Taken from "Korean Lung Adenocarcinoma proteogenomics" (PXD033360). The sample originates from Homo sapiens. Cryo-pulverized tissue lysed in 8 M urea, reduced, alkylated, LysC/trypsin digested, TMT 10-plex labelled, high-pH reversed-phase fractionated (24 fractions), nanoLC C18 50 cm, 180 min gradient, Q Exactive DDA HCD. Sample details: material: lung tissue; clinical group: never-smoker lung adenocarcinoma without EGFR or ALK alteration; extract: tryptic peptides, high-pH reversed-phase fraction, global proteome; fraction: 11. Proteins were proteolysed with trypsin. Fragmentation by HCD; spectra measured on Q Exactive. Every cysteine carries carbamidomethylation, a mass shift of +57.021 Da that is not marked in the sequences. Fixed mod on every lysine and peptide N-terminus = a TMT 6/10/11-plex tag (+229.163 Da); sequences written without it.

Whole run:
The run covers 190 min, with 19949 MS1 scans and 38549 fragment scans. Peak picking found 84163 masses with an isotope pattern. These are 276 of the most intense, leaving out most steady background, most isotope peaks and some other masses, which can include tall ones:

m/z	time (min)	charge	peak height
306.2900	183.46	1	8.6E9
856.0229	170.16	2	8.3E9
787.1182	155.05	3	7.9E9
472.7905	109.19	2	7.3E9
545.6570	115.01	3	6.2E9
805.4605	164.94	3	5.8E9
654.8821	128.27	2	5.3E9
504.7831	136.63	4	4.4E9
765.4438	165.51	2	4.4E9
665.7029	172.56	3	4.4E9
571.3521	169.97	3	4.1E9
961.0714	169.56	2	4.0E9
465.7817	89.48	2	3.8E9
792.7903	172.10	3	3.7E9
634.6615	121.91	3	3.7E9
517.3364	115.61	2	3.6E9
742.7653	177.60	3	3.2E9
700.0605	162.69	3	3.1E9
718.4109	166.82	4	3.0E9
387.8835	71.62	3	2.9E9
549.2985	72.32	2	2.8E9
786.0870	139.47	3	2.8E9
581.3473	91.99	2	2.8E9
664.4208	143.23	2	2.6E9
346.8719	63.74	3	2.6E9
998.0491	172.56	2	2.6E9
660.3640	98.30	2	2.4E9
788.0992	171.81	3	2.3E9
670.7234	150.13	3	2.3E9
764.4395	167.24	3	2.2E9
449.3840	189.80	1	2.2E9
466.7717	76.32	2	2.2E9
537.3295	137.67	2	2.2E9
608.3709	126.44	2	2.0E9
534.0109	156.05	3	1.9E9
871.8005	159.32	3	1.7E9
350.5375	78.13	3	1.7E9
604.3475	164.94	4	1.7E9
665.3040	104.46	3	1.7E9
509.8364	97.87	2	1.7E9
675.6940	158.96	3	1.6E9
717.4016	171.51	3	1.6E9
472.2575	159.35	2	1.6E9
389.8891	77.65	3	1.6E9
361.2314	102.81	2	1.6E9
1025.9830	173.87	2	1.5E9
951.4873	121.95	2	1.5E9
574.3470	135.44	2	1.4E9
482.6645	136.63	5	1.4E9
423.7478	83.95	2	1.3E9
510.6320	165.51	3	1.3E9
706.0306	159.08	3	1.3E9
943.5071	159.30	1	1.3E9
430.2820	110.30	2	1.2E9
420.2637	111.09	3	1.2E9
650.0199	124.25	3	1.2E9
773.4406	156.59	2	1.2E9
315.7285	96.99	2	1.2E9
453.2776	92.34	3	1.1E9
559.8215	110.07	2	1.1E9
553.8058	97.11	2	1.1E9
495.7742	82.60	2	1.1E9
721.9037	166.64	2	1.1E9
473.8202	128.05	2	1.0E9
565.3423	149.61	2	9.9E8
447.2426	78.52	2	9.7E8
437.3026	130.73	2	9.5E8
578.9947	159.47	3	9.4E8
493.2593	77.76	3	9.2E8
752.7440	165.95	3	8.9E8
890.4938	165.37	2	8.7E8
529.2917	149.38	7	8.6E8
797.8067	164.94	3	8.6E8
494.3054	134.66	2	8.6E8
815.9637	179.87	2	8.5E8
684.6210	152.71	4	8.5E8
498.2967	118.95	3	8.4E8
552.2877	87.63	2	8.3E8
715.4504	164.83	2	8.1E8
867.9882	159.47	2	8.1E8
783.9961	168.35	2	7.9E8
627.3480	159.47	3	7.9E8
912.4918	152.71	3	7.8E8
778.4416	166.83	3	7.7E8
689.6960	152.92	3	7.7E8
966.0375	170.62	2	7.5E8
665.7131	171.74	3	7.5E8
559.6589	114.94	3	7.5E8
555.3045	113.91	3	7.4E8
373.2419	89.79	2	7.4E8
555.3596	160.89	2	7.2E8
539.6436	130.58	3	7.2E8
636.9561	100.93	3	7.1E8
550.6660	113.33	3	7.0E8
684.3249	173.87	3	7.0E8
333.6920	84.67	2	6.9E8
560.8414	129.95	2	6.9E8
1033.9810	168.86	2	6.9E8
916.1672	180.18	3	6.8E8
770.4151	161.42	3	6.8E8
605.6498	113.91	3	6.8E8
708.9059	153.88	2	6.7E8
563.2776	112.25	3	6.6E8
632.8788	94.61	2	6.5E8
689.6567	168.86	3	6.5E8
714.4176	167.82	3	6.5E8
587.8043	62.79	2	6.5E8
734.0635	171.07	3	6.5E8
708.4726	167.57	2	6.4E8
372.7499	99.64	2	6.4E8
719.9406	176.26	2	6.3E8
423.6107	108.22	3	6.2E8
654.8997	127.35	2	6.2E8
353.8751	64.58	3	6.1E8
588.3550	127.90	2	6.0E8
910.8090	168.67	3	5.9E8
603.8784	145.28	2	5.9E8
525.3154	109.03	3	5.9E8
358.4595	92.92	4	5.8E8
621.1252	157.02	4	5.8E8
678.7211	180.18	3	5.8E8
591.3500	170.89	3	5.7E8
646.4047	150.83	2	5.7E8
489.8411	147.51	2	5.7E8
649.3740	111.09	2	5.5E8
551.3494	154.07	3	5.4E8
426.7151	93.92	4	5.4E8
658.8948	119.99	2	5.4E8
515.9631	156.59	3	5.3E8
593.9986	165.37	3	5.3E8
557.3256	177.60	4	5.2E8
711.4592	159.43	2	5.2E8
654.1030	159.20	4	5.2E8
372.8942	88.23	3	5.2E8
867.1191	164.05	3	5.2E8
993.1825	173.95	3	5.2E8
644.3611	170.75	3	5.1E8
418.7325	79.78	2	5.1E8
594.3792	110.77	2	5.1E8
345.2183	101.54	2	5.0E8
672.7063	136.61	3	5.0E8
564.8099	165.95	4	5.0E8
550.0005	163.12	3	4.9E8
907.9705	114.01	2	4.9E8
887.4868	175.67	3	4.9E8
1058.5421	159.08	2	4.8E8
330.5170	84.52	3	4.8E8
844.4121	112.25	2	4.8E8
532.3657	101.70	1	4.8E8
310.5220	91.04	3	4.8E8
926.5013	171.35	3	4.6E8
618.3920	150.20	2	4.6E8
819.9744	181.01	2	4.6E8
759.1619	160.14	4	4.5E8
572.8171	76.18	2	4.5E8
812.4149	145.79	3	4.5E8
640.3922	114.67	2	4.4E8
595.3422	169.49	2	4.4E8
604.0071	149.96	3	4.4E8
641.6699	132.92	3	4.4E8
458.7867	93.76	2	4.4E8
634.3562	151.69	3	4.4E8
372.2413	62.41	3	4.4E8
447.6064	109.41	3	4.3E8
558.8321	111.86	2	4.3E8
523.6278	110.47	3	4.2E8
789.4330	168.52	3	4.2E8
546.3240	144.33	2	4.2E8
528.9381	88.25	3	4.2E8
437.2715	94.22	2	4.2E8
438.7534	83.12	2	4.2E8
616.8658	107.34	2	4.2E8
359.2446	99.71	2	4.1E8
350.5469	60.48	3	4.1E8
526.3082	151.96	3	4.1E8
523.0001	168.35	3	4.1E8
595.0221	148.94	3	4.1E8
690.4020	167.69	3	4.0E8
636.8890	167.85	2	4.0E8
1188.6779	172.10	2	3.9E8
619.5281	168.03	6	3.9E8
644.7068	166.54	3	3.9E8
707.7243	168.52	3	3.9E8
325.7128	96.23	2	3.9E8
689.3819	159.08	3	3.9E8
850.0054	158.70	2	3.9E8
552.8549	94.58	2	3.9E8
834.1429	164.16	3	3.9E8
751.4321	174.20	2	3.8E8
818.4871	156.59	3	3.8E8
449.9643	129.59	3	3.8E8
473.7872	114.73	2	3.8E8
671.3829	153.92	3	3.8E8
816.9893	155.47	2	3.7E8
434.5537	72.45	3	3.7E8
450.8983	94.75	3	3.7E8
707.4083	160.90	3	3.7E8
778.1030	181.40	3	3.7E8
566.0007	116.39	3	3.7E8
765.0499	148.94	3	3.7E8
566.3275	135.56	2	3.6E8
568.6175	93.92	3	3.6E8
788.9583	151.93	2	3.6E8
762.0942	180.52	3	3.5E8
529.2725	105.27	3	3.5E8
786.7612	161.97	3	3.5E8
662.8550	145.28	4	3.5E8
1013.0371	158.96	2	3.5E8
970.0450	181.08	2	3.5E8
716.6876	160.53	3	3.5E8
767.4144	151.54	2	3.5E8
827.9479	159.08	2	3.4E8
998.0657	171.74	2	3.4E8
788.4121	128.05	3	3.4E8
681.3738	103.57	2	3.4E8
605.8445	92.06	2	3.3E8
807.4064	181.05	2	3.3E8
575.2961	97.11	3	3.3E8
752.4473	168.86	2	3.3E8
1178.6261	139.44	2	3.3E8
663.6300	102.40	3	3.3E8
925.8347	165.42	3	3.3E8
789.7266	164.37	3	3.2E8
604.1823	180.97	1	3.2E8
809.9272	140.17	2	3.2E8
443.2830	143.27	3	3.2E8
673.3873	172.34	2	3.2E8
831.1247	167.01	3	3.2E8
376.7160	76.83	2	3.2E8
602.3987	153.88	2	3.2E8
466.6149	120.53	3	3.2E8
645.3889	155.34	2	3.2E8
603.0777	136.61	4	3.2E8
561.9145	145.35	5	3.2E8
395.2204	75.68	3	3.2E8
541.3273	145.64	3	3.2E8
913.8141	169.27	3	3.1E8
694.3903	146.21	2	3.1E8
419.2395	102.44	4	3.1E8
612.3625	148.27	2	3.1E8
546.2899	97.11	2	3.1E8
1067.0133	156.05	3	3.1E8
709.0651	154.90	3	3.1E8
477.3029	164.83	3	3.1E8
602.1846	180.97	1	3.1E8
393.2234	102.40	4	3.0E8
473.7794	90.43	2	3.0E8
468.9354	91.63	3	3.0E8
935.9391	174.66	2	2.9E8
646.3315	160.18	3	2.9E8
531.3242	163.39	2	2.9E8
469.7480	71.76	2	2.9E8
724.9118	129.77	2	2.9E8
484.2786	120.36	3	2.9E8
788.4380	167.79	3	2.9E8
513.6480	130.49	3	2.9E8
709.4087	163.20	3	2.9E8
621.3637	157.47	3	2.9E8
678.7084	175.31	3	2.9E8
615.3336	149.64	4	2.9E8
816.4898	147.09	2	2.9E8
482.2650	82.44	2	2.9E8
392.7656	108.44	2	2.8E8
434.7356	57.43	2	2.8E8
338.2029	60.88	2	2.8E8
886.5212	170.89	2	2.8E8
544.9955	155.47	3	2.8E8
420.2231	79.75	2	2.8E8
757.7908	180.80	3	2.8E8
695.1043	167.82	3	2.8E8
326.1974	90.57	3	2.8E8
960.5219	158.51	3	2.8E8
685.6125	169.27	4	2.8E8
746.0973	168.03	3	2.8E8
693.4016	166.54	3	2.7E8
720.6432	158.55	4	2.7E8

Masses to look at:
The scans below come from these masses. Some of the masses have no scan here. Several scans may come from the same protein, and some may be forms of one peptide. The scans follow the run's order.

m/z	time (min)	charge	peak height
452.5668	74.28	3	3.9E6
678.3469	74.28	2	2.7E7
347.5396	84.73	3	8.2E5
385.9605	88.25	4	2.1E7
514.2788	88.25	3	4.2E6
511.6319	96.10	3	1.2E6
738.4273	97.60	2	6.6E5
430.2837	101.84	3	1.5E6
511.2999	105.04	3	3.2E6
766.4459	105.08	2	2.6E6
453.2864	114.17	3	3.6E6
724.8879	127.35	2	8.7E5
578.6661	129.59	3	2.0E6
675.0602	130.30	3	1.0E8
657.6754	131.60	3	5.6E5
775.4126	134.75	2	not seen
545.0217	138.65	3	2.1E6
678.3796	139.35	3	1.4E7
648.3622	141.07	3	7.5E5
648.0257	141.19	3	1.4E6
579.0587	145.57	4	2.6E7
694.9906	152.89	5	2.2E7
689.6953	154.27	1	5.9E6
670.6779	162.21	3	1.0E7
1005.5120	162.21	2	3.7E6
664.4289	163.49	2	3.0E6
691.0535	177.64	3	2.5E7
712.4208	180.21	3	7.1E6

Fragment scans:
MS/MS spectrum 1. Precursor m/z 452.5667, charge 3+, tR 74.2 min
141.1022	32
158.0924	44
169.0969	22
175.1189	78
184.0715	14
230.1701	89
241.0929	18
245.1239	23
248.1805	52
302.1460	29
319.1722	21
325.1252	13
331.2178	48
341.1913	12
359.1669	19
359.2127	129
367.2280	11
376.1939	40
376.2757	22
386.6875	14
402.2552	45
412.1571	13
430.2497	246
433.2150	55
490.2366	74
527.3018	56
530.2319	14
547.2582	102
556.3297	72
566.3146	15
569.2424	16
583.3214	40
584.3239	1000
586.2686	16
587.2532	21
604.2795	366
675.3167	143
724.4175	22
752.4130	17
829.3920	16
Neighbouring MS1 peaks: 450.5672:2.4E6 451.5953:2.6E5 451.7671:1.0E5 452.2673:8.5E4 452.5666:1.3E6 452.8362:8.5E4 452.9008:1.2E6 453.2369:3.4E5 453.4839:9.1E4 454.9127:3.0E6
Candidates:
1. EAPGPAGGGGGGSR, 0.99
Identified fragments: 175.1189 y1 | 319.1722 y3 | 376.1939 y4 | 433.2150 y5 | 490.2366 y6 | 547.2582 y7 | 604.2795 y8 | 675.3167 y9 | 386.6875 y10^2+ | 829.3920 y11 | 359.2127 b1 | 430.2497 b2 | 527.3018 b3 | 584.3239 b4 | 752.4130 b6 | 158.0924 y1-NH3 | 245.1239 y2-NH3 | 302.1460 y3-NH3 | 359.1669 y4-NH3 | 530.2319 y7-NH3 | 586.2686 y8-H2O | 587.2532 y8-NH3 | 566.3146 b4-H2O | 331.2178 a1 | 402.2552 a2 | 556.3297 a4 | 724.4175 a6 | 141.1022 internal AP-CO | 169.0969 internal AP | 230.1701 cleaved tag

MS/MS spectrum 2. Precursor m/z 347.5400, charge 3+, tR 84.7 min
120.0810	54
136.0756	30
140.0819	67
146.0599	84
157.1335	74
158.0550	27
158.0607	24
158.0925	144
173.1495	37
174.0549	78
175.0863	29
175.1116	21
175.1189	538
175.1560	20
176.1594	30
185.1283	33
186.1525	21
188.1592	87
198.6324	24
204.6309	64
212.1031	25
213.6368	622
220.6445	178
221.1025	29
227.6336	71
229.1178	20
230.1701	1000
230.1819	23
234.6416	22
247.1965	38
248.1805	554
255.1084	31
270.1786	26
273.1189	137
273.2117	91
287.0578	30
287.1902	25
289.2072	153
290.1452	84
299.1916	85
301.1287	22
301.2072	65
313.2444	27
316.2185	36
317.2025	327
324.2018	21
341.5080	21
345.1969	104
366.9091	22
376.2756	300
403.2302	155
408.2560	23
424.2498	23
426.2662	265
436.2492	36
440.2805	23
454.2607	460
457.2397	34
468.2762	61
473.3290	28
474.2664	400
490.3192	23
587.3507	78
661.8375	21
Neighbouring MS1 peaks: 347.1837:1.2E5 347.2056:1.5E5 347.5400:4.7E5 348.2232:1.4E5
Candidates:
1. SHLALDR, 0.99
Identified fragments: 175.1189 y1 | 290.1452 y2 | 403.2302 y3 | 474.2664 y4 | 587.3507 y5 | 317.2025 b1 | 454.2607 b2 | 227.6336 b2^2+ | 158.0925 y1-NH3 | 273.1189 y2-NH3 | 457.2397 y4-NH3 | 436.2492 b2-H2O | 289.2072 a1 | 426.2662 a2 | 230.1701 cleaved tag

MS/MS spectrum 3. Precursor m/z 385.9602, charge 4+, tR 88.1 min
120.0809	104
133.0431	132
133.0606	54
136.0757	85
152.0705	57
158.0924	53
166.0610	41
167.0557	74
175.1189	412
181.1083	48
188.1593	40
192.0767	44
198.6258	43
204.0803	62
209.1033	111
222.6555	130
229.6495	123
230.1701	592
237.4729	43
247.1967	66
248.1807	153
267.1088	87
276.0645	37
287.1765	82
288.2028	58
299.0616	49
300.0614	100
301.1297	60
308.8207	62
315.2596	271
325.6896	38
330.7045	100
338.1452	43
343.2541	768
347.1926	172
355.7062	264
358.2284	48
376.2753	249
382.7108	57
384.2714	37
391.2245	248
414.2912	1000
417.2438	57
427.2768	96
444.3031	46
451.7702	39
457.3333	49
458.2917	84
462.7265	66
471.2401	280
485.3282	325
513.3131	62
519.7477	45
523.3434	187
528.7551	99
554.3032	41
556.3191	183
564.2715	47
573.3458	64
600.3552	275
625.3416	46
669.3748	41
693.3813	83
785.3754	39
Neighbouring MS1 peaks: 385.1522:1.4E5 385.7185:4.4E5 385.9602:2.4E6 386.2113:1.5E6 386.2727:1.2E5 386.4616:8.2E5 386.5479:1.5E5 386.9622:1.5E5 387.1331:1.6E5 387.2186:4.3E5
Candidates:
1. LAADCAHELRR, 0.99
Identified fragments: 175.1189 y1 | 444.3031 y3 | 222.6555 y3^2+ | 573.3458 y4 | 287.1765 y4^2+ | 355.7062 y5^2+ | 237.4729 y5^3+ | 391.2245 y6^2+ | 471.2401 y7^2+ | 528.7551 y8^2+ | 564.2715 y9^2+ | 343.2541 b1 | 414.2912 b2 | 485.3282 b3 | 600.3552 b4 | 158.0924 y1-NH3 | 427.2768 y3-NH3 | 556.3191 y4-NH3 | 693.3813 y5-NH3 | 347.1926 y5-NH3^2+ | 382.7108 y6-NH3^2+ | 462.7265 y7-NH3^2+ | 519.7477 y8-H2O^2+ | 315.2596 a1 | 457.3333 a3 | 181.1083 internal AH-CO | 209.1033 internal AH | 267.1088 internal HE | 276.0645 internal DC | 338.1452 internal AHE | 133.0431 immonium C(cam) | 230.1701 cleaved tag

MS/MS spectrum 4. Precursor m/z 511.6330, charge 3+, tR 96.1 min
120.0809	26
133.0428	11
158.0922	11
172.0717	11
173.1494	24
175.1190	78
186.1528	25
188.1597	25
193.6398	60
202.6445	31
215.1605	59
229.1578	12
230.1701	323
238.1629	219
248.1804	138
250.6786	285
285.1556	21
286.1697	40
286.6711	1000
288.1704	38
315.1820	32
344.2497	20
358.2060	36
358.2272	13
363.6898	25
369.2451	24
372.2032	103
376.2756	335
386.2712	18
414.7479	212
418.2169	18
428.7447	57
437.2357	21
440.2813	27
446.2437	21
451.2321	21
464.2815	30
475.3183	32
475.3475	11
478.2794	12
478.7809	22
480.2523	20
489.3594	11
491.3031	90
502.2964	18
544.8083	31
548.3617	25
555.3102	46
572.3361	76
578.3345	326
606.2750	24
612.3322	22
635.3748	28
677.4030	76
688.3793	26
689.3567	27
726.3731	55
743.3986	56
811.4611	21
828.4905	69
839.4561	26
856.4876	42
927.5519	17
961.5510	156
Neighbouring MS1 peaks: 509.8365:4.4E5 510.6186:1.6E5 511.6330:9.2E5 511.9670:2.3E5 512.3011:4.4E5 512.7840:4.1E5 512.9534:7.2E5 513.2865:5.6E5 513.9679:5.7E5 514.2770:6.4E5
Candidates:
1. RAN[Deamidated]GNLVSDK, 0.99
Identified fragments: 376.2756 y1 | 491.3031 y2 | 578.3345 y3 | 677.4030 y4 | 961.5510 y7 | 386.2712 b1 | 193.6398 b1^2+ | 229.1578 b2^2+ | 572.3361 b3 | 286.6711 b3^2+ | 315.1820 b4^2+ | 743.3986 b5 | 372.2032 b5^2+ | 856.4876 b6 | 428.7447 b6^2+ | 478.2794 b7^2+ | 440.2813 b2-NH3 | 555.3102 b3-NH3 | 612.3322 b4-NH3 | 726.3731 b5-NH3 | 363.6898 b5-NH3^2+ | 839.4561 b6-NH3 | 828.4905 a6 | 172.0717 internal GN | 285.1556 internal GNL | 230.1701 cleaved tag

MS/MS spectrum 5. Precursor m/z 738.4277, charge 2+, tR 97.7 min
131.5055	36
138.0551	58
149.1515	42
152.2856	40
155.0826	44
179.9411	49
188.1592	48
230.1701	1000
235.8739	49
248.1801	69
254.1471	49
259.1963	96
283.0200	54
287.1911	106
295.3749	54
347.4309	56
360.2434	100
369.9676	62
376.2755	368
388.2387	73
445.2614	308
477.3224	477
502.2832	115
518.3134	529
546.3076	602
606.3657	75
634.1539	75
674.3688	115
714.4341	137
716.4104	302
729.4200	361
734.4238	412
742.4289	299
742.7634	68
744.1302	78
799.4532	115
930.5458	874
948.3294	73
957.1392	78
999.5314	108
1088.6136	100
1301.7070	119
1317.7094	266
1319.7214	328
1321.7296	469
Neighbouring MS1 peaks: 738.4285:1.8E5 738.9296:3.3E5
Candidates:
1. GTGTPVGAETK, 0.99
Identified fragments: 376.2755 y1 | 477.3224 y2 | 606.3657 y3 | 734.4238 y5 | 930.5458 y7 | 1088.6136 y9 | 287.1911 b1 | 388.2387 b2 | 445.2614 b3 | 546.3076 b4 | 742.4289 b6 | 799.4532 b7 | 999.5314 b9 | 716.4104 y5-H2O | 259.1963 a1 | 360.2434 a2 | 518.3134 a4 | 714.4341 a6 | 729.4200 precursor-H2O^2+ | 230.1701 cleaved tag

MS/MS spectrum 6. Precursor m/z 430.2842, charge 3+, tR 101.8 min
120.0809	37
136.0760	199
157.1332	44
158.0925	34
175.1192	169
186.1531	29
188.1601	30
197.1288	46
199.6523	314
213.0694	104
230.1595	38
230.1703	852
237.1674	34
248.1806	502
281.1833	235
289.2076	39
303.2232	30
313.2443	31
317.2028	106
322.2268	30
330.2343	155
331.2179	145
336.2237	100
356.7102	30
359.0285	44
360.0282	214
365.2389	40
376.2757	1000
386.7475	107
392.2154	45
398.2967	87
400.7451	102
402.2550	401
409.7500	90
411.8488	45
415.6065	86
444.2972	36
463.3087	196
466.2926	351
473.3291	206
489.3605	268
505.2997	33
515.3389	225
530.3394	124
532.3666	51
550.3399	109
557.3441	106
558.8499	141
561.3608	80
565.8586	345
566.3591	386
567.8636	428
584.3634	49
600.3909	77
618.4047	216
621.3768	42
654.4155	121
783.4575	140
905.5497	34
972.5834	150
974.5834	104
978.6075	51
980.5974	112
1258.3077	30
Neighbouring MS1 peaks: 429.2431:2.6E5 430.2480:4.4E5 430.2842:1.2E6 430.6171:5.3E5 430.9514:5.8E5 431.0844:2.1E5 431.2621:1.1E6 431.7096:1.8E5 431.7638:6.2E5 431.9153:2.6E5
Candidates:
1. TALREIK, 0.40
2. TAIREIK, 0.40
3. TALRELK, 0.10
The sequence fits with Ile and with Leu.
Identified fragments for the leading candidate: 376.2757 y1 | 489.3605 y2 | 618.4047 y3 | 444.2972 y5^2+ | 331.2179 b1 | 402.2550 b2 | 515.3389 b3 | 336.2237 b4^2+ | 400.7451 b5^2+ | 600.3909 y3-H2O | 654.4155 b4-NH3 | 783.4575 b5-NH3 | 303.2232 a1 | 230.1703 cleaved tag

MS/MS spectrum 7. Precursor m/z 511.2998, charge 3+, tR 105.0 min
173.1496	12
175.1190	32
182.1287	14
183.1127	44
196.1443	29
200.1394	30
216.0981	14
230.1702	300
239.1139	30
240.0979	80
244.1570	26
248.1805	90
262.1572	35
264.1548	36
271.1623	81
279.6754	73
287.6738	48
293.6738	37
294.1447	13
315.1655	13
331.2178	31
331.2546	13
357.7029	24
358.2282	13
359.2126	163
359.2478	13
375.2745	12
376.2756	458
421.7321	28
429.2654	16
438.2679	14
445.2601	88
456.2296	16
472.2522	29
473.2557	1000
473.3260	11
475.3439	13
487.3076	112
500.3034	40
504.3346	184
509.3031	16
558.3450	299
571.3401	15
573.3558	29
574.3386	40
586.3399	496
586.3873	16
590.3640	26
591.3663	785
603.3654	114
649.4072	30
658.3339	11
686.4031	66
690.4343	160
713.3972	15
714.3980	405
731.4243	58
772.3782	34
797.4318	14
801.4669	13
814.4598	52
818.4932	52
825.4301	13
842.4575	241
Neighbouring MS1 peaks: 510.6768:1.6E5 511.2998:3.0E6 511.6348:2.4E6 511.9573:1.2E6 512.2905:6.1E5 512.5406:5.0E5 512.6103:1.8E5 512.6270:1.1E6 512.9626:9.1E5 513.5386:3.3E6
Candidates:
1. ENIQQVSQK, 0.99
Identified fragments: 376.2756 y1 | 504.3346 y2 | 591.3663 y3 | 690.4343 y4 | 818.4932 y5 | 359.2126 b1 | 473.2557 b2 | 586.3399 b3 | 714.3980 b4 | 842.4575 b5 | 359.2478 y1-NH3 | 487.3076 y2-NH3 | 244.1570 y2-NH3^2+ | 573.3558 y3-H2O | 574.3386 y3-NH3 | 287.6738 y3-NH3^2+ | 801.4669 y5-NH3 | 456.2296 b2-NH3 | 825.4301 b5-NH3 | 331.2178 a1 | 445.2601 a2 | 558.3450 a3 | 686.4031 a4 | 814.4598 a5 | 216.0981 internal SQ | 315.1655 internal QVS | 230.1702 cleaved tag

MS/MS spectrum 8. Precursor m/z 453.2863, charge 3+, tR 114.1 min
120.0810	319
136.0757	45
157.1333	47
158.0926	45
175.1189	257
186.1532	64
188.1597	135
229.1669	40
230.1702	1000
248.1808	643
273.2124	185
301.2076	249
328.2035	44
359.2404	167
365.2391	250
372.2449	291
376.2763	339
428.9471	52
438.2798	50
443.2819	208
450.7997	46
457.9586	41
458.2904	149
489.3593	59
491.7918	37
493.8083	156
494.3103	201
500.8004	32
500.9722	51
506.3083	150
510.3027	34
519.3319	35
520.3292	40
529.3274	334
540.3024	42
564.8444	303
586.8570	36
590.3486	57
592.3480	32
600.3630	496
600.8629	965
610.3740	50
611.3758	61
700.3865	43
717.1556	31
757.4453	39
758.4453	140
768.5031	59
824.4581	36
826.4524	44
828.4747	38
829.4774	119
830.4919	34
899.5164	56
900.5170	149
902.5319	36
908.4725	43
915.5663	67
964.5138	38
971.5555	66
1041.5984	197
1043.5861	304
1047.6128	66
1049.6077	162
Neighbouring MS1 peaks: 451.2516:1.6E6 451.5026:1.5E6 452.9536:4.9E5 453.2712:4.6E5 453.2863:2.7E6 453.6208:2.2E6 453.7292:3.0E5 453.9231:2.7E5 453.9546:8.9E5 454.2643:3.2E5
Candidates: no reliable match

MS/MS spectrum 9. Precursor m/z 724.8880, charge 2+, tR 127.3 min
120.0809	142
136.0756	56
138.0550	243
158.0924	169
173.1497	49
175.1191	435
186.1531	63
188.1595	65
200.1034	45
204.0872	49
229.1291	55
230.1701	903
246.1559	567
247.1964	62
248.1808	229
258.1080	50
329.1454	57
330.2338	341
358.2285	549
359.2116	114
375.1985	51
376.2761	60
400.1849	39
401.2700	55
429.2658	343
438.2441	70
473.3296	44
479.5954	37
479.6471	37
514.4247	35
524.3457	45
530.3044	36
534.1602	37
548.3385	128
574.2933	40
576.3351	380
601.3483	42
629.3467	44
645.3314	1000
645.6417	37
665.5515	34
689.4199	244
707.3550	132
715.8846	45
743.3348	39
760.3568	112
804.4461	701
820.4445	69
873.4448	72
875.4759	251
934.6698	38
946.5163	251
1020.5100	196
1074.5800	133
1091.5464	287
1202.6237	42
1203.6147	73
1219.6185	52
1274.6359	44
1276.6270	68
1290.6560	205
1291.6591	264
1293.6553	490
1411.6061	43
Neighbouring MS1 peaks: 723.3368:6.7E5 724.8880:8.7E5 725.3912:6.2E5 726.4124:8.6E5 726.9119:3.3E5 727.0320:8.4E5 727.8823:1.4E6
Candidates:
1. QAFIDAAQEAR, 0.99
Identified fragments: 175.1191 y1 | 246.1559 y2 | 375.1985 y3 | 574.2933 y5 | 645.3314 y6 | 760.3568 y7 | 873.4448 y8 | 1020.5100 y9 | 1091.5464 y10 | 358.2285 b1 | 429.2658 b2 | 576.3351 b3 | 689.4199 b4 | 804.4461 b5 | 875.4759 b6 | 946.5163 b7 | 1074.5800 b8 | 1203.6147 b9 | 158.0924 y1-NH3 | 229.1291 y2-NH3 | 743.3348 y7-NH3 | 330.2338 a1 | 401.2700 a2 | 548.3385 a3 | 715.8846 precursor-H2O^2+ | 200.1034 internal AQ | 258.1080 internal QE | 329.1454 internal AQE | 400.1849 internal AAQE | 120.0809 immonium F | 230.1701 cleaved tag

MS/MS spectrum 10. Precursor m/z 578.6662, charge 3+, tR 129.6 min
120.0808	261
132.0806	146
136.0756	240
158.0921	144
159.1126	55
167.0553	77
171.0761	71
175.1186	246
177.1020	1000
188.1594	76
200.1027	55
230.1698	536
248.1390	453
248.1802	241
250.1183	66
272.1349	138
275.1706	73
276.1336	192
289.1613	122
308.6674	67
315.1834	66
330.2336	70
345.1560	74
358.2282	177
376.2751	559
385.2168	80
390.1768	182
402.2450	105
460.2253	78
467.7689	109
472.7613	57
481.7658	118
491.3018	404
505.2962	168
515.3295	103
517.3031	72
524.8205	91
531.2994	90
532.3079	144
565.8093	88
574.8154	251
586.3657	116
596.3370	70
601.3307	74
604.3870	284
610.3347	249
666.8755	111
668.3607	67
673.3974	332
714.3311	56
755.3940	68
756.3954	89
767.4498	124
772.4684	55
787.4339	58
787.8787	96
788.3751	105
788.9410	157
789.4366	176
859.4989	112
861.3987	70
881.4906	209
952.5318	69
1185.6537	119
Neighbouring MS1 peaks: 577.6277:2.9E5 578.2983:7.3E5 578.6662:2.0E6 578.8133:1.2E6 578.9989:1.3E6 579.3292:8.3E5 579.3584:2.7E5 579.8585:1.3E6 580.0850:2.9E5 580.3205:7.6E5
Candidates:
1. YRPASASVSALIGGR, 0.99
Identified fragments: 175.1186 y1 | 289.1613 y3 | 402.2450 y4 | 515.3295 y5 | 586.3657 y6 | 673.3974 y7 | 772.4684 y8 | 859.4989 y9 | 1185.6537 y13 | 275.1706 b2^2+ | 481.7658 b7^2+ | 531.2994 b8^2+ | 574.8154 b9^2+ | 610.3347 b10^2+ | 666.8755 b11^2+ | 158.0921 y1-NH3 | 272.1349 y3-NH3 | 385.2168 y4-NH3 | 532.3079 b2-NH3 | 315.1834 b3-NH3^2+ | 787.4339 b5-NH3 | 472.7613 b7-H2O^2+ | 565.8093 b9-H2O^2+ | 601.3307 b10-H2O^2+ | 136.0756 immonium Y | 230.1698 cleaved tag

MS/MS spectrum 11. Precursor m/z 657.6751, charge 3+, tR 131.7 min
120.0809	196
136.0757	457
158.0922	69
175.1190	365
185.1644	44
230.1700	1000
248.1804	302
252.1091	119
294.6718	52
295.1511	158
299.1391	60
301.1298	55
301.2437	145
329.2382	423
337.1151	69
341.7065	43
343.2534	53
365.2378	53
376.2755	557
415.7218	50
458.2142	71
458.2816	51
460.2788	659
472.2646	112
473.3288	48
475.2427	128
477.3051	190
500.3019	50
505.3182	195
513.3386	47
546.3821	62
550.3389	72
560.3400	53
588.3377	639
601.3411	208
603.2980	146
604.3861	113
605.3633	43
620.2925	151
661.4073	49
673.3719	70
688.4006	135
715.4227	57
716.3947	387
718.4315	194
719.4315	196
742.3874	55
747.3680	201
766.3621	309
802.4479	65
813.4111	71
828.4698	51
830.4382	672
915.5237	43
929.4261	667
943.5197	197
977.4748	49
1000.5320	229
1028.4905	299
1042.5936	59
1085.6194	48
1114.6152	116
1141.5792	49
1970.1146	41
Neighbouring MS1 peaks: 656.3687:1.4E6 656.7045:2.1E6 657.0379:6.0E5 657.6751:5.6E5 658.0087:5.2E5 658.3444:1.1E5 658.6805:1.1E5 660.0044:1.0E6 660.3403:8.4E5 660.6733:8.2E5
Candidates:
1. VMQQNLVYYQYHR, 0.99
Identified fragments: 175.1190 y1 | 475.2427 y3 | 603.2980 y4 | 766.3621 y5 | 929.4261 y6 | 1028.4905 y7 | 1141.5792 y8 | 329.2382 b1 | 460.2788 b2 | 588.3377 b3 | 716.3947 b4 | 830.4382 b5 | 943.5197 b6 | 1042.5936 b7 | 158.0922 y1-NH3 | 295.1511 y2-NH3 | 458.2142 y3-NH3 | 813.4111 b5-NH3 | 301.2437 a1 | 560.3400 a3 | 688.4006 a4 | 802.4479 a5 | 915.5237 a6 | 301.1298 internal YH | 136.0757 immonium Y | 230.1700 cleaved tag
Apparently also in the isolation window: IEEINNGLHNVEK (3+), giving 376.2755 y1 | 505.3182 y2 | 601.3411 b3 | 604.3861 y3 | 718.4315 y4 | 828.4698 b5

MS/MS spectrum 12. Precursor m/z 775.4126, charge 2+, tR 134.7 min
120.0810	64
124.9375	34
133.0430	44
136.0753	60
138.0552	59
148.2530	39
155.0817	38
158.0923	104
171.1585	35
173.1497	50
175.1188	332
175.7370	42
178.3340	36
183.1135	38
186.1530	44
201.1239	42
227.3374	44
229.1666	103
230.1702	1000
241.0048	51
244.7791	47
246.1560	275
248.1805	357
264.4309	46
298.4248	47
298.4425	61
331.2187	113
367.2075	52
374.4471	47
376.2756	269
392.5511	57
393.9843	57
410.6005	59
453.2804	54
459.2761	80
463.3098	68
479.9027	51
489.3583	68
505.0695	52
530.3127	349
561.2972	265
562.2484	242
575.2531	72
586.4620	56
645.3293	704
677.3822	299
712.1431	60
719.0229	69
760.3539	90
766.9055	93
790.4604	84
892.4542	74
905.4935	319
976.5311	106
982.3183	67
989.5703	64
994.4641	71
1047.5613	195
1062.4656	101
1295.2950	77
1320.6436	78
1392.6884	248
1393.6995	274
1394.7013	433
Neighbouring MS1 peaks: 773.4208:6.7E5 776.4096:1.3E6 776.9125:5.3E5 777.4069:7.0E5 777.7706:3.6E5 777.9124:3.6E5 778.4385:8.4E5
Against scan 9, this peptide measures about 101.05 Da heavier. Shared peaks include that scan's y1, y2, y6 and y7. Shifted by that mass: scan 9's b1 to 459.2761 (b2 here), b2 to 530.3127 (b3 here), b3 to 677.3822 (b4 here), b4 to 790.4604 (b5 here), b5 to 905.4935 (b6 here).
Candidates:
1. TQAFIDAAQEAR, 0.99
Identified fragments: 175.1188 y1 | 246.1560 y2 | 645.3293 y6 | 760.3539 y7 | 331.2187 b1 | 459.2761 b2 | 530.3127 b3 | 677.3822 b4 | 790.4604 b5 | 905.4935 b6 | 976.5311 b7 | 1047.5613 b8 | 158.0923 y1-NH3 | 766.9055 precursor-NH3^2+ | 120.0810 immonium F | 230.1702 cleaved tag

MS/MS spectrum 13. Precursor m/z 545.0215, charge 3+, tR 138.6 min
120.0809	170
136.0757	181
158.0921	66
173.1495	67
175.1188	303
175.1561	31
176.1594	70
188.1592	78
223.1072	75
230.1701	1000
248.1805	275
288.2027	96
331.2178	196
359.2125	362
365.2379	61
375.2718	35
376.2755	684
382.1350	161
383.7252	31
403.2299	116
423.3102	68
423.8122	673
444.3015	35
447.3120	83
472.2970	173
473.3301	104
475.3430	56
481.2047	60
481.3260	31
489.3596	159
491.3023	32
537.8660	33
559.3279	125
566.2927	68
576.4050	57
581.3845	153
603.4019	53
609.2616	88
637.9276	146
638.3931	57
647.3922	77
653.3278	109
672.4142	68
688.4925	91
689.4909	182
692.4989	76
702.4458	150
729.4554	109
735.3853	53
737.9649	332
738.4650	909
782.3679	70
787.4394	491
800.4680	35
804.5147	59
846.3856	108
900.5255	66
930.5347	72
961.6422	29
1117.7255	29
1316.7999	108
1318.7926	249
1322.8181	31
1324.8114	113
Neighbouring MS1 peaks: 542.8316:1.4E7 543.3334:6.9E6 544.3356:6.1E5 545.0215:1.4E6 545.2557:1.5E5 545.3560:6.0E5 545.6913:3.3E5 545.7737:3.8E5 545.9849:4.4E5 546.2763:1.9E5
Candidates:
1. EISLDLKK, 0.99
Identified fragments: 376.2755 y1 | 423.8122 y3^2+ | 961.6422 y4 | 481.3260 y4^2+ | 537.8660 y5^2+ | 581.3845 y6^2+ | 637.9276 y7^2+ | 359.2125 b1 | 472.2970 b2 | 559.3279 b3 | 672.4142 b4 | 787.4394 b5 | 900.5255 b6 | 331.2178 a1 | 444.3015 a2 | 230.1701 cleaved tag

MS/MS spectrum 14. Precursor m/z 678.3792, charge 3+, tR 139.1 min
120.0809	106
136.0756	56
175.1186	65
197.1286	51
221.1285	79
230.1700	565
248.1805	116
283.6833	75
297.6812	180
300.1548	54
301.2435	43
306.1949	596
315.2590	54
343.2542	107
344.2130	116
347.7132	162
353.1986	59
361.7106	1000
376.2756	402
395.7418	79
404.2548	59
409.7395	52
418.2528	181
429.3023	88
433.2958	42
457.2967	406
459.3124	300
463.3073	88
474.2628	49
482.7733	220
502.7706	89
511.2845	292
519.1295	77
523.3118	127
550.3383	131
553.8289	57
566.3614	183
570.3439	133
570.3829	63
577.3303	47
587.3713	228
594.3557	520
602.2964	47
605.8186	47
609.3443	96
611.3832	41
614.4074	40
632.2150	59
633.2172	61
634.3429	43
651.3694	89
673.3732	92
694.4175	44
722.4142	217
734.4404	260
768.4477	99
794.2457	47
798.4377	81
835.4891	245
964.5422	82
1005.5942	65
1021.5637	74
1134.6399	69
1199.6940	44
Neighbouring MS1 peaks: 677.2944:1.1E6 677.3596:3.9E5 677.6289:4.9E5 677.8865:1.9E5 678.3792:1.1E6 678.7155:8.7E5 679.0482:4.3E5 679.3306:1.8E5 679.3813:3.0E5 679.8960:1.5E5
Candidates:
1. LNHQLEGLTFQM[Oxidation]K, 0.99
Identified fragments: 376.2756 y1 | 523.3118 y2 | 651.3694 y3 | 798.4377 y4 | 343.2542 b1 | 457.2967 b2 | 594.3557 b3 | 297.6812 b3^2+ | 722.4142 b4 | 361.7106 b4^2+ | 418.2528 b5^2+ | 964.5422 b6 | 482.7733 b6^2+ | 1021.5637 b7 | 511.2845 b7^2+ | 1134.6399 b8 | 459.3124 y2-CH4SO | 587.3713 y3-CH4SO | 634.3429 y3-NH3 | 734.4404 y4-CH4SO | 835.4891 y5-CH4SO | 1005.5942 y7-CH4SO | 577.3303 b3-NH3 | 353.1986 b4-NH3^2+ | 409.7395 b5-NH3^2+ | 474.2628 b6-NH3^2+ | 502.7706 b7-NH3^2+ | 609.3443 b9-H2O^2+ | 315.2590 a1 | 429.3023 a2 | 566.3614 a3 | 694.4175 a4 | 300.1548 internal LEG | 120.0809 immonium F | 230.1700 cleaved tag

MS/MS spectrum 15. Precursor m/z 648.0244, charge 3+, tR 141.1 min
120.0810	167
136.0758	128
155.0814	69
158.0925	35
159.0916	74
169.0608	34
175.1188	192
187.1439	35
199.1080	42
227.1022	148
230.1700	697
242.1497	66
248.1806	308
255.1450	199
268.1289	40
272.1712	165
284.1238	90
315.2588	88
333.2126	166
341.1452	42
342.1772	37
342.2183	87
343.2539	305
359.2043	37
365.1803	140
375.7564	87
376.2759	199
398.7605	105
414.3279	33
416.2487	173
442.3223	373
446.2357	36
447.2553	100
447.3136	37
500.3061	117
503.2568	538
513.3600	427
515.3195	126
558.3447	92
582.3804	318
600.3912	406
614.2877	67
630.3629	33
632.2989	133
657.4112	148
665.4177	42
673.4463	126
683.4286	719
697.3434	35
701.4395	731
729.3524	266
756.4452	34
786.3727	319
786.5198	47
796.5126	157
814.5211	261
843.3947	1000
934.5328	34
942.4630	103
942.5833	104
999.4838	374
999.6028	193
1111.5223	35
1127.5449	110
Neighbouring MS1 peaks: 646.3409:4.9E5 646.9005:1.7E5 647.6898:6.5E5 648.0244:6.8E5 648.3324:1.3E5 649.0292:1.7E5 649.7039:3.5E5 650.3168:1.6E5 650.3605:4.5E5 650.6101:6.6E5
Candidates:
1. LVASTLQGVGGPEGSSPR at M+1, 0.99
Identified fragments: 175.1188 y1 | 272.1712 y2 | 359.2043 y3 | 446.2357 y4 | 503.2568 y5 | 632.2989 y6 | 729.3524 y7 | 365.1803 y7^2+ | 786.3727 y8 | 843.3947 y9 | 942.4630 y10 | 999.4838 y11 | 1127.5449 y12 | 343.2539 b1 | 442.3223 b2 | 513.3600 b3 | 600.3912 b4 | 701.4395 b5 | 814.5211 b6 | 942.5833 b7 | 999.6028 b8 | 158.0925 y1-NH3 | 255.1450 y2-NH3 | 342.1772 y3-NH3 | 614.2877 y6-H2O | 582.3804 b4-H2O | 683.4286 b5-H2O | 796.5126 b6-H2O | 315.2588 a1 | 414.3279 a2 | 673.4463 a5 | 155.0814 internal GP | 199.1080 internal PE-CO | 227.1022 internal PE | 242.1497 internal LQ | 284.1238 internal GPE | 341.1452 internal GGPE | 230.1700 cleaved tag

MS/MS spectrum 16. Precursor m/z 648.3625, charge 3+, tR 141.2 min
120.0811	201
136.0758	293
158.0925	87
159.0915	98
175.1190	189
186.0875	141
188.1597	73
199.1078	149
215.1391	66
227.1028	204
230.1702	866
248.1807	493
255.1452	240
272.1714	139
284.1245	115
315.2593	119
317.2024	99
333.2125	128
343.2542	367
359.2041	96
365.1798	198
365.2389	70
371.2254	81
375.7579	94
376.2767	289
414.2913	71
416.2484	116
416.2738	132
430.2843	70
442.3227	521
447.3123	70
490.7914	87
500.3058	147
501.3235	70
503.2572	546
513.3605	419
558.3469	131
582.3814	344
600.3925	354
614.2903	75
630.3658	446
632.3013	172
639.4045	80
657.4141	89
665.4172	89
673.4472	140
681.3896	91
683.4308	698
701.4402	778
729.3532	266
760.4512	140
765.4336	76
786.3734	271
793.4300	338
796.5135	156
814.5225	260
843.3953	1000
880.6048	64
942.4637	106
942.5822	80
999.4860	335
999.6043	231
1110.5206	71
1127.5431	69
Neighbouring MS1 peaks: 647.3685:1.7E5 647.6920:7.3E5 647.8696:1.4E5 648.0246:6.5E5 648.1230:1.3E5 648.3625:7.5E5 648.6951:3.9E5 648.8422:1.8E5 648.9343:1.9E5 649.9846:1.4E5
Candidates:
1. LVASTLQGVGGPEGSSPR at M+2, 0.99
Identified fragments: 175.1190 y1 | 272.1714 y2 | 359.2041 y3 | 503.2572 y5 | 632.3013 y6 | 729.3532 y7 | 365.1798 y7^2+ | 786.3734 y8 | 843.3953 y9 | 942.4637 y10 | 999.4860 y11 | 1127.5431 y12 | 343.2542 b1 | 442.3227 b2 | 513.3605 b3 | 600.3925 b4 | 701.4402 b5 | 814.5225 b6 | 942.5822 b7 | 999.6043 b8 | 158.0925 y1-NH3 | 255.1452 y2-NH3 | 614.2903 y6-H2O | 1110.5206 y12-NH3 | 582.3814 b4-H2O | 683.4308 b5-H2O | 796.5135 b6-H2O | 315.2593 a1 | 673.4472 a5 | 186.0875 internal QG | 199.1078 internal PE-CO | 215.1391 internal TL | 227.1028 internal PE | 284.1245 internal GPE | 230.1702 cleaved tag

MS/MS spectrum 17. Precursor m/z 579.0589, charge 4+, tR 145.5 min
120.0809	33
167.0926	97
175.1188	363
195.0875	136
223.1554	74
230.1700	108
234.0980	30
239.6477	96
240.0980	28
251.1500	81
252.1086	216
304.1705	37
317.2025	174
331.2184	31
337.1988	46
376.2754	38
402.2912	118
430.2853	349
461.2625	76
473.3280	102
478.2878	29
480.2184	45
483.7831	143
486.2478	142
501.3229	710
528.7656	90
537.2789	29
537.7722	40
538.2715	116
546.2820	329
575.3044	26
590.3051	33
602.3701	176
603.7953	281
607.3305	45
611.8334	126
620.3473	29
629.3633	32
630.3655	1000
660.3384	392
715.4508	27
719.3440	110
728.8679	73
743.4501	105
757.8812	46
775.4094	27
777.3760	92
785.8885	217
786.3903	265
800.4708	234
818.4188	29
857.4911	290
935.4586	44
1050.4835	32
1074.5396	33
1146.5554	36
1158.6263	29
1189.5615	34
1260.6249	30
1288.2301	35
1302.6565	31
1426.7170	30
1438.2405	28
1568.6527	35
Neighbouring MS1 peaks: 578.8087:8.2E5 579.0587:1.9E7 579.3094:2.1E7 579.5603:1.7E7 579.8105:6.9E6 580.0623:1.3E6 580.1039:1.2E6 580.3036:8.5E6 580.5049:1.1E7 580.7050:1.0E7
Candidates:
1. SLAELGGHLDQQVEEFRR, 0.99
Identified fragments: 175.1188 y1 | 331.2184 y2 | 478.2878 y3 | 239.6477 y3^2+ | 607.3305 y4 | 304.1705 y4^2+ | 546.2820 y8^2+ | 603.7953 y9^2+ | 660.3384 y10^2+ | 728.8679 y11^2+ | 486.2478 y11^3+ | 785.8885 y13^2+ | 317.2025 b1 | 430.2853 b2 | 501.3229 b3 | 630.3655 b4 | 743.4501 b5 | 800.4708 b6 | 857.4911 b7 | 611.8334 b10^2+ | 461.2625 y3-NH3 | 590.3051 y4-NH3 | 719.3440 y5-NH3 | 818.4188 y6-NH3 | 1074.5396 y8-NH3 | 537.2789 y8-H2O^2+ | 537.7722 y8-NH3^2+ | 1189.5615 y9-NH3 | 777.3760 y13-NH3^2+ | 402.2912 a2 | 473.3280 a3 | 602.3701 a4 | 715.4508 a5 | 167.0926 internal GH-CO | 195.0875 internal GH | 223.1554 internal HL-CO | 251.1500 internal HL | 252.1086 internal GGH | 120.0809 immonium F | 230.1700 cleaved tag | 786.3903 y13^2+ isotope

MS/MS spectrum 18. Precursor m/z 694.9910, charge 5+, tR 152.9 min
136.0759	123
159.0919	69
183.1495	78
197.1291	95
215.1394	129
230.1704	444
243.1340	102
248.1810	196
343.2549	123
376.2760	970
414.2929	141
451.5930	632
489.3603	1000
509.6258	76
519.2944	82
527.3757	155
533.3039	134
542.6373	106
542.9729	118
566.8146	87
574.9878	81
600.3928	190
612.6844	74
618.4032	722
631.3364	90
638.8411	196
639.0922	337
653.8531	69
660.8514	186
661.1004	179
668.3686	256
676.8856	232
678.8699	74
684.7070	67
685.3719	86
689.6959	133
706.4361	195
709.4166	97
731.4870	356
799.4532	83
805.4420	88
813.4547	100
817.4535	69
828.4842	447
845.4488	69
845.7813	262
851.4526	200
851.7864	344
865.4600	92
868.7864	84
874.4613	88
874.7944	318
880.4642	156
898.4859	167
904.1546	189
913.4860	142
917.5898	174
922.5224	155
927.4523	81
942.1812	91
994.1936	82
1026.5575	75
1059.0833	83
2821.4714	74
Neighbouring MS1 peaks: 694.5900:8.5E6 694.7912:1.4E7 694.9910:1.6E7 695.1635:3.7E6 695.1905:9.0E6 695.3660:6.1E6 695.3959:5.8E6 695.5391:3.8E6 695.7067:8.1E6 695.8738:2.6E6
Candidates:
1. LALWDRRPDTTAPLTDRQTDSVLELK at M+2, 0.99
Identified fragments: 376.2760 y1 | 489.3603 y2 | 618.4032 y3 | 731.4870 y4 | 917.5898 y6 | 709.4166 y10^2+ | 817.4535 y12^2+ | 922.5224 y14^2+ | 1059.0833 y17^2+ | 343.2549 b1 | 414.2929 b2 | 527.3757 b3 | 828.4842 b5 | 676.8856 b9^2+ | 451.5930 b9^3+ | 813.4547 b12^2+ | 542.6373 b12^3+ | 574.9878 b13^3+ | 612.6844 b14^3+ | 1026.5575 b16^2+ | 684.7070 b16^3+ | 851.4526 b20^3+ | 880.4642 b21^3+ | 913.4860 b22^3+ | 994.1936 b24^3+ | 600.3928 y3-H2O | 668.3686 b9-NH3^2+ | 197.1291 internal LT-H2O | 215.1394 internal LT | 243.1340 internal LE | 159.0919 immonium W | 230.1704 cleaved tag | 542.9729 b12^3+ isotope | 851.7864 b20^3+ isotope

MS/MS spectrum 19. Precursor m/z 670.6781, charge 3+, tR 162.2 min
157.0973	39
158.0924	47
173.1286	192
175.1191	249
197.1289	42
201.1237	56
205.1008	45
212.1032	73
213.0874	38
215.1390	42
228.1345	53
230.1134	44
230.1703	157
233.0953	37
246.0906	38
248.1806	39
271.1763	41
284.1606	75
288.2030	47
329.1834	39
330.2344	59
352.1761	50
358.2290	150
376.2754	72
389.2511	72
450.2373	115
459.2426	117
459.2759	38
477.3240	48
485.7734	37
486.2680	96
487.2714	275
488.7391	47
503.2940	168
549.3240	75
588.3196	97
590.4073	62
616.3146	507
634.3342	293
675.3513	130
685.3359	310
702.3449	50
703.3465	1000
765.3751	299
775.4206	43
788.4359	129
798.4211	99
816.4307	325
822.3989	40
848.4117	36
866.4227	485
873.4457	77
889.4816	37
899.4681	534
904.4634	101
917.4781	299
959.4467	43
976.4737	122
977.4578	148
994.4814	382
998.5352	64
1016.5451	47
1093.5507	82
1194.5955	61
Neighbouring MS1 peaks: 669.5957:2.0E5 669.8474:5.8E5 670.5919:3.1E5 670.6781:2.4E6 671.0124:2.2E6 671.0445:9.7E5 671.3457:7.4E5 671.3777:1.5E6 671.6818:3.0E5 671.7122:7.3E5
Candidates:
1. QEESITVQTMMNTLR, 0.99
Identified fragments: 175.1191 y1 | 288.2030 y2 | 389.2511 y3 | 503.2940 y4 | 634.3342 y5 | 765.3751 y6 | 866.4227 y7 | 994.4814 y8 | 1093.5507 y9 | 1194.5955 y10 | 358.2290 b1 | 487.2714 b2 | 616.3146 b3 | 703.3465 b4 | 816.4307 b5 | 917.4781 b6 | 1016.5451 b7 | 158.0924 y1-NH3 | 271.1763 y2-NH3 | 486.2680 y4-NH3 | 848.4117 y7-H2O | 976.4737 y8-H2O | 977.4578 y8-NH3 | 488.7391 y8-H2O^2+ | 685.3359 b4-H2O | 798.4211 b5-H2O | 899.4681 b6-H2O | 998.5352 b7-H2O | 330.2344 a1 | 459.2759 a2 | 588.3196 a3 | 675.3513 a4 | 788.4359 a5 | 889.4816 a6 | 173.1286 internal SI-CO | 197.1289 internal IT-H2O | 201.1237 internal SI | 205.1008 internal TM-CO | 212.1032 internal QT-H2O | 215.1390 internal IT | 228.1345 internal VQ | 230.1134 internal QT | 233.0953 internal TM | 246.0906 internal MN | 329.1834 internal TVQ | 230.1703 cleaved tag

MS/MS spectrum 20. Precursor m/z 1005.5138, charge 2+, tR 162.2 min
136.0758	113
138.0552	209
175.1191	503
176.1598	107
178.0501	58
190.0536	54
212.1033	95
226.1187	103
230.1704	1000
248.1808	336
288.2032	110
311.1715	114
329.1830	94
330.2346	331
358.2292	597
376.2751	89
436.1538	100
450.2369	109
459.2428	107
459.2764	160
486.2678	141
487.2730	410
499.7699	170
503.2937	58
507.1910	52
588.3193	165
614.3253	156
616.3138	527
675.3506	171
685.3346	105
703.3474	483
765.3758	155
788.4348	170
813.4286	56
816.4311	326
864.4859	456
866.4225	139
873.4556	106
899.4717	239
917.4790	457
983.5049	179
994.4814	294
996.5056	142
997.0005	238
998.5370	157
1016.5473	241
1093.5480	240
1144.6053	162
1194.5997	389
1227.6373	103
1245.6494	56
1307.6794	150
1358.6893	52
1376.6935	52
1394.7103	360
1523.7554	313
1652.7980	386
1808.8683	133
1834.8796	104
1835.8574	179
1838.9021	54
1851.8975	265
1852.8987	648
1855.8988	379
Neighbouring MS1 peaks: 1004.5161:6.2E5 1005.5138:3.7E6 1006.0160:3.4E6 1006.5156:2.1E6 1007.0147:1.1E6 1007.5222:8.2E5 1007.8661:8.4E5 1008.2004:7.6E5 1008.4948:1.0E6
Same neutral mass as scan 19, at another charge and at about the same time. Shared peaks include that scan's y1, y2, y4, y6, y7, y8, y9 and y10.
Candidates:
1. QEESITVQTMMNTLR, 0.99
Identified fragments: 175.1191 y1 | 288.2032 y2 | 503.2937 y4 | 765.3758 y6 | 866.4225 y7 | 994.4814 y8 | 1093.5480 y9 | 1194.5997 y10 | 1307.6794 y11 | 1394.7103 y12 | 1523.7554 y13 | 1652.7980 y14 | 358.2292 b1 | 487.2730 b2 | 616.3138 b3 | 703.3474 b4 | 816.4311 b5 | 917.4790 b6 | 1016.5473 b7 | 1144.6053 b8 | 1245.6494 b9 | 1376.6935 b10 | 486.2678 y4-NH3 | 685.3346 b4-H2O | 899.4717 b6-H2O | 998.5370 b7-H2O | 1227.6373 b9-H2O | 1358.6893 b10-H2O | 330.2346 a1 | 459.2764 a2 | 588.3193 a3 | 675.3506 a4 | 788.4348 a5 | 996.5056 precursor-H2O^2+ | 997.0005 precursor-NH3^2+ | 311.1715 internal TVQ-H2O | 329.1830 internal TVQ | 230.1704 cleaved tag

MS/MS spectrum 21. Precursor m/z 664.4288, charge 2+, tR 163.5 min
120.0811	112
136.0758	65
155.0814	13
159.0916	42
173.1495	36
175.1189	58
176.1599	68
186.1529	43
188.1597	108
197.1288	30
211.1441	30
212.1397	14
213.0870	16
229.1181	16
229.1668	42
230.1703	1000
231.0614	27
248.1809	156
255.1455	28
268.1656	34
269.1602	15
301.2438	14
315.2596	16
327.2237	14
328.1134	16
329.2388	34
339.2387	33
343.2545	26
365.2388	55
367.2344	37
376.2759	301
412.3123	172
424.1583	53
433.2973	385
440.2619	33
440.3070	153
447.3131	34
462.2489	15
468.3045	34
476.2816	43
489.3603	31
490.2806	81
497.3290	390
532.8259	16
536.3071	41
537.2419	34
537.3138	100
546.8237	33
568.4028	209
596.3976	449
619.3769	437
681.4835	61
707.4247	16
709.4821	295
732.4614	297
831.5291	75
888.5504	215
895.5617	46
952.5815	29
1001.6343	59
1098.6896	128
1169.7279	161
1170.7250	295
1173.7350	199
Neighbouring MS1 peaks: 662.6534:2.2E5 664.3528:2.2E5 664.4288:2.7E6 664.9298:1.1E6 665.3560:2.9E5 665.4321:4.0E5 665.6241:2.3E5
Candidates:
1. PLGVIWGK, 0.99
Identified fragments: 376.2759 y1 | 433.2973 y2 | 619.3769 y3 | 732.4614 y4 | 831.5291 y5 | 888.5504 y6 | 1001.6343 y7 | 327.2237 b1 | 440.3070 b2 | 497.3290 b3 | 596.3976 b4 | 709.4821 b5 | 895.5617 b6 | 952.5815 b7 | 412.3123 a2 | 568.4028 a4 | 681.4835 a5 | 159.0916 immonium W | 230.1703 cleaved tag

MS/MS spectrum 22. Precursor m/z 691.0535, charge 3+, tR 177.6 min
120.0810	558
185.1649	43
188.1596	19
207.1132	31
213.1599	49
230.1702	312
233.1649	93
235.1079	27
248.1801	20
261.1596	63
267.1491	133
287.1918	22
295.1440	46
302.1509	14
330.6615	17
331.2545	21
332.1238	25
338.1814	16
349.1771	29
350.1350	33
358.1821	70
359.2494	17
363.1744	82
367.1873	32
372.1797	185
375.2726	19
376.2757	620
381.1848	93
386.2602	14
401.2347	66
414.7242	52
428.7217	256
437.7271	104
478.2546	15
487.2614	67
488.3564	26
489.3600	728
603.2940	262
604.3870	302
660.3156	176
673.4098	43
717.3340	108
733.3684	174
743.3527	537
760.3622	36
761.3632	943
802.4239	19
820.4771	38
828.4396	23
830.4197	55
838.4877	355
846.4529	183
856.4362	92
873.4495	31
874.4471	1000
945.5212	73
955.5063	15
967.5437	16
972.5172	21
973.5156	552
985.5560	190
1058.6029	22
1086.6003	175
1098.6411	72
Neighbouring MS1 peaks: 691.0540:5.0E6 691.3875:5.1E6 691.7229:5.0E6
Candidates:
1. GNSDGTLVLFFSDLK, 0.99
Identified fragments: 376.2757 y1 | 489.3600 y2 | 604.3870 y3 | 838.4877 y5 | 985.5560 y6 | 1098.6411 y7 | 287.1918 b1 | 401.2347 b2 | 603.2940 b4 | 660.3156 b5 | 761.3632 b6 | 874.4471 b7 | 973.5156 b8 | 1086.6003 b9 | 359.2494 y1-NH3 | 673.4098 y4-H2O | 820.4771 y5-H2O | 967.5437 y6-H2O | 743.3527 b6-H2O | 856.4362 b7-H2O | 955.5063 b8-H2O | 733.3684 a6 | 846.4529 a7 | 945.5212 a8 | 1058.6029 a9 | 185.1649 internal LV-CO | 207.1132 internal FS-CO | 213.1599 internal LV | 233.1649 internal LF-CO | 235.1079 internal FS | 261.1596 internal LF | 267.1491 internal FF-CO | 295.1440 internal FF | 332.1238 internal FSD-H2O | 350.1350 internal FSD | 120.0810 immonium F | 230.1702 cleaved tag

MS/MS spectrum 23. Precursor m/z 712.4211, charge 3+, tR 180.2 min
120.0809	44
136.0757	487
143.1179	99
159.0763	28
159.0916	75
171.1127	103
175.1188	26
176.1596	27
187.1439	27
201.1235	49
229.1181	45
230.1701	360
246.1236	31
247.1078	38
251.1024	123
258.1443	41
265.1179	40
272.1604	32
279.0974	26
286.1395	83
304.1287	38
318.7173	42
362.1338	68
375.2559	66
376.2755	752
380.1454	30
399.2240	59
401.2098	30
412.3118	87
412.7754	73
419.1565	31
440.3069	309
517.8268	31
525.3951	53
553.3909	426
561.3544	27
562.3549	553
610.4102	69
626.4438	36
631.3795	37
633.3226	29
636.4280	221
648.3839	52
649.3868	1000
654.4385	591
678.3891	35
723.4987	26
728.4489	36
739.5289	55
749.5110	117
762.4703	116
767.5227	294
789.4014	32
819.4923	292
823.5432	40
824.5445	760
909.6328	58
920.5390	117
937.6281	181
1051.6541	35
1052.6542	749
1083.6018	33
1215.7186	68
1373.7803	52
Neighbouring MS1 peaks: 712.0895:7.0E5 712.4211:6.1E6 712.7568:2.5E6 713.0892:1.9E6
Candidates:
1. PLLTLGLDYTGISWK, 0.99
Identified fragments: 376.2755 y1 | 562.3549 y2 | 649.3868 y3 | 762.4703 y4 | 819.4923 y5 | 920.5390 y6 | 1083.6018 y7 | 440.3069 b2 | 553.3909 b3 | 654.4385 b4 | 767.5227 b5 | 824.5445 b6 | 937.6281 b7 | 1052.6542 b8 | 1215.7186 b9 | 1373.7803 b11 | 631.3795 y3-H2O | 636.4280 b4-H2O | 749.5110 b5-H2O | 412.3118 a2 | 525.3951 a3 | 626.4438 a4 | 739.5289 a5 | 909.6328 a7 | 143.1179 internal LG-CO | 159.0763 internal TG | 171.1127 internal LG | 201.1235 internal IS | 229.1181 internal LD | 247.1078 internal YT-H2O | 251.1024 internal DY-CO | 258.1443 internal GIS | 265.1179 internal YT | 272.1604 internal TLG | 279.0974 internal DY | 286.1395 internal GLD | 362.1338 internal DYT-H2O | 380.1454 internal DYT | 399.2240 internal LGLD | 136.0757 immonium Y | 159.0916 immonium W | 230.1701 cleaved tag

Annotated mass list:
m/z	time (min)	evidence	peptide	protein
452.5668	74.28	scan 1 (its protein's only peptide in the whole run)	EAPGPAGGGGGGSR	TRIR (rests on one peptide)
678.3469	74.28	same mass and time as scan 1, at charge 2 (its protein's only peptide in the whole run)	EAPGPAGGGGGGSR	TRIR (rests on one peptide)
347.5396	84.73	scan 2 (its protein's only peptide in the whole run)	SHLALDR	ZFC3H1 (rests on one peptide)
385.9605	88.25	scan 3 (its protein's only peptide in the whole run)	LAADCAHELRR	DHRS1 (rests on one peptide)
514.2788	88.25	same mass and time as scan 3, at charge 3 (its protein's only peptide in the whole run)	LAADCAHELRR	DHRS1 (rests on one peptide)
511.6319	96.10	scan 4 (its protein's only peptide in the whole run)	RAN[Deamidated]GNLVSDK	PARP14 (rests on one peptide)
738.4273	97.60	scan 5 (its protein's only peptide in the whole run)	GTGTPVGAETK	ZNF276 (rests on one peptide)
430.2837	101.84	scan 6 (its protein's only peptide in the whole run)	TALREIK (I or L uncertain)	CDK12 (or a close relative) (rests on one peptide)
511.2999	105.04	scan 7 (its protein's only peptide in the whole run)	ENIQQVSQK	OXR1 (rests on one peptide)
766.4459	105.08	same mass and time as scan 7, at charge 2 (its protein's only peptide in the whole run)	ENIQQVSQK	OXR1 (rests on one peptide)
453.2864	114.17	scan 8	unassigned	-
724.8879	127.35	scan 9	QAFIDAAQEAR	PRKCSH
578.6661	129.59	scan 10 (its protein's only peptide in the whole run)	YRPASASVSALIGGR	CRK (rests on one peptide)
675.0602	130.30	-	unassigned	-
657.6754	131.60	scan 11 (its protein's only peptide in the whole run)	VMQQNLVYYQYHR	CRTAP (rests on one peptide)
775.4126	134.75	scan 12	TQAFIDAAQEAR	PRKCSH
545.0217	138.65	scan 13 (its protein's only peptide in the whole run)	EISLDLKK	COG3 (rests on one peptide)
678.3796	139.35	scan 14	LNHQLEGLTFQM[Oxidation]K	APOA4
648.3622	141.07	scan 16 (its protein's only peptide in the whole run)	LVASTLQGVGGPEGSSPR at M+2	SIGLEC1 (rests on one peptide)
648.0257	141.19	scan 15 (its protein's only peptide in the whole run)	LVASTLQGVGGPEGSSPR at M+1	SIGLEC1 (rests on one peptide)
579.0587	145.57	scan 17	SLAELGGHLDQQVEEFRR	APOA4
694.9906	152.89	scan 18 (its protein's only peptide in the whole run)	LALWDRRPDTTAPLTDRQTDSVLELK at M+2	COG3 (rests on one peptide)
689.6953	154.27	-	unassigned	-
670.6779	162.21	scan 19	QEESITVQTMMNTLR	SCRN1
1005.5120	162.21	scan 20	QEESITVQTMMNTLR	SCRN1
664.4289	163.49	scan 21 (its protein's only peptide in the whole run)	PLGVIWGK	UBLCP1 (rests on one peptide)
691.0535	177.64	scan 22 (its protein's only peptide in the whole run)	GNSDGTLVLFFSDLK	OAS2 (rests on one peptide)
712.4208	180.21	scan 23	PLLTLGLDYTGISWK	XPNPEP1

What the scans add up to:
- Scans 9 and 12: 2 peptides of Glucosidase 2 subunit beta (PRKCSH, P14314). These scans cover residues 363-374 of its 528 residues.
- Scans 13 and 18: 2 peptides of Conserved oligomeric Golgi complex subunit 3 (COG3, Q96JB2). These scans cover residues 22-47 and 634-641 of its 828 residues.
- Scans 14 and 17: 2 peptides of Apolipoprotein A-IV (APOA4, P06727). These scans cover residues 234-246 and 288-305 of its 396 residues.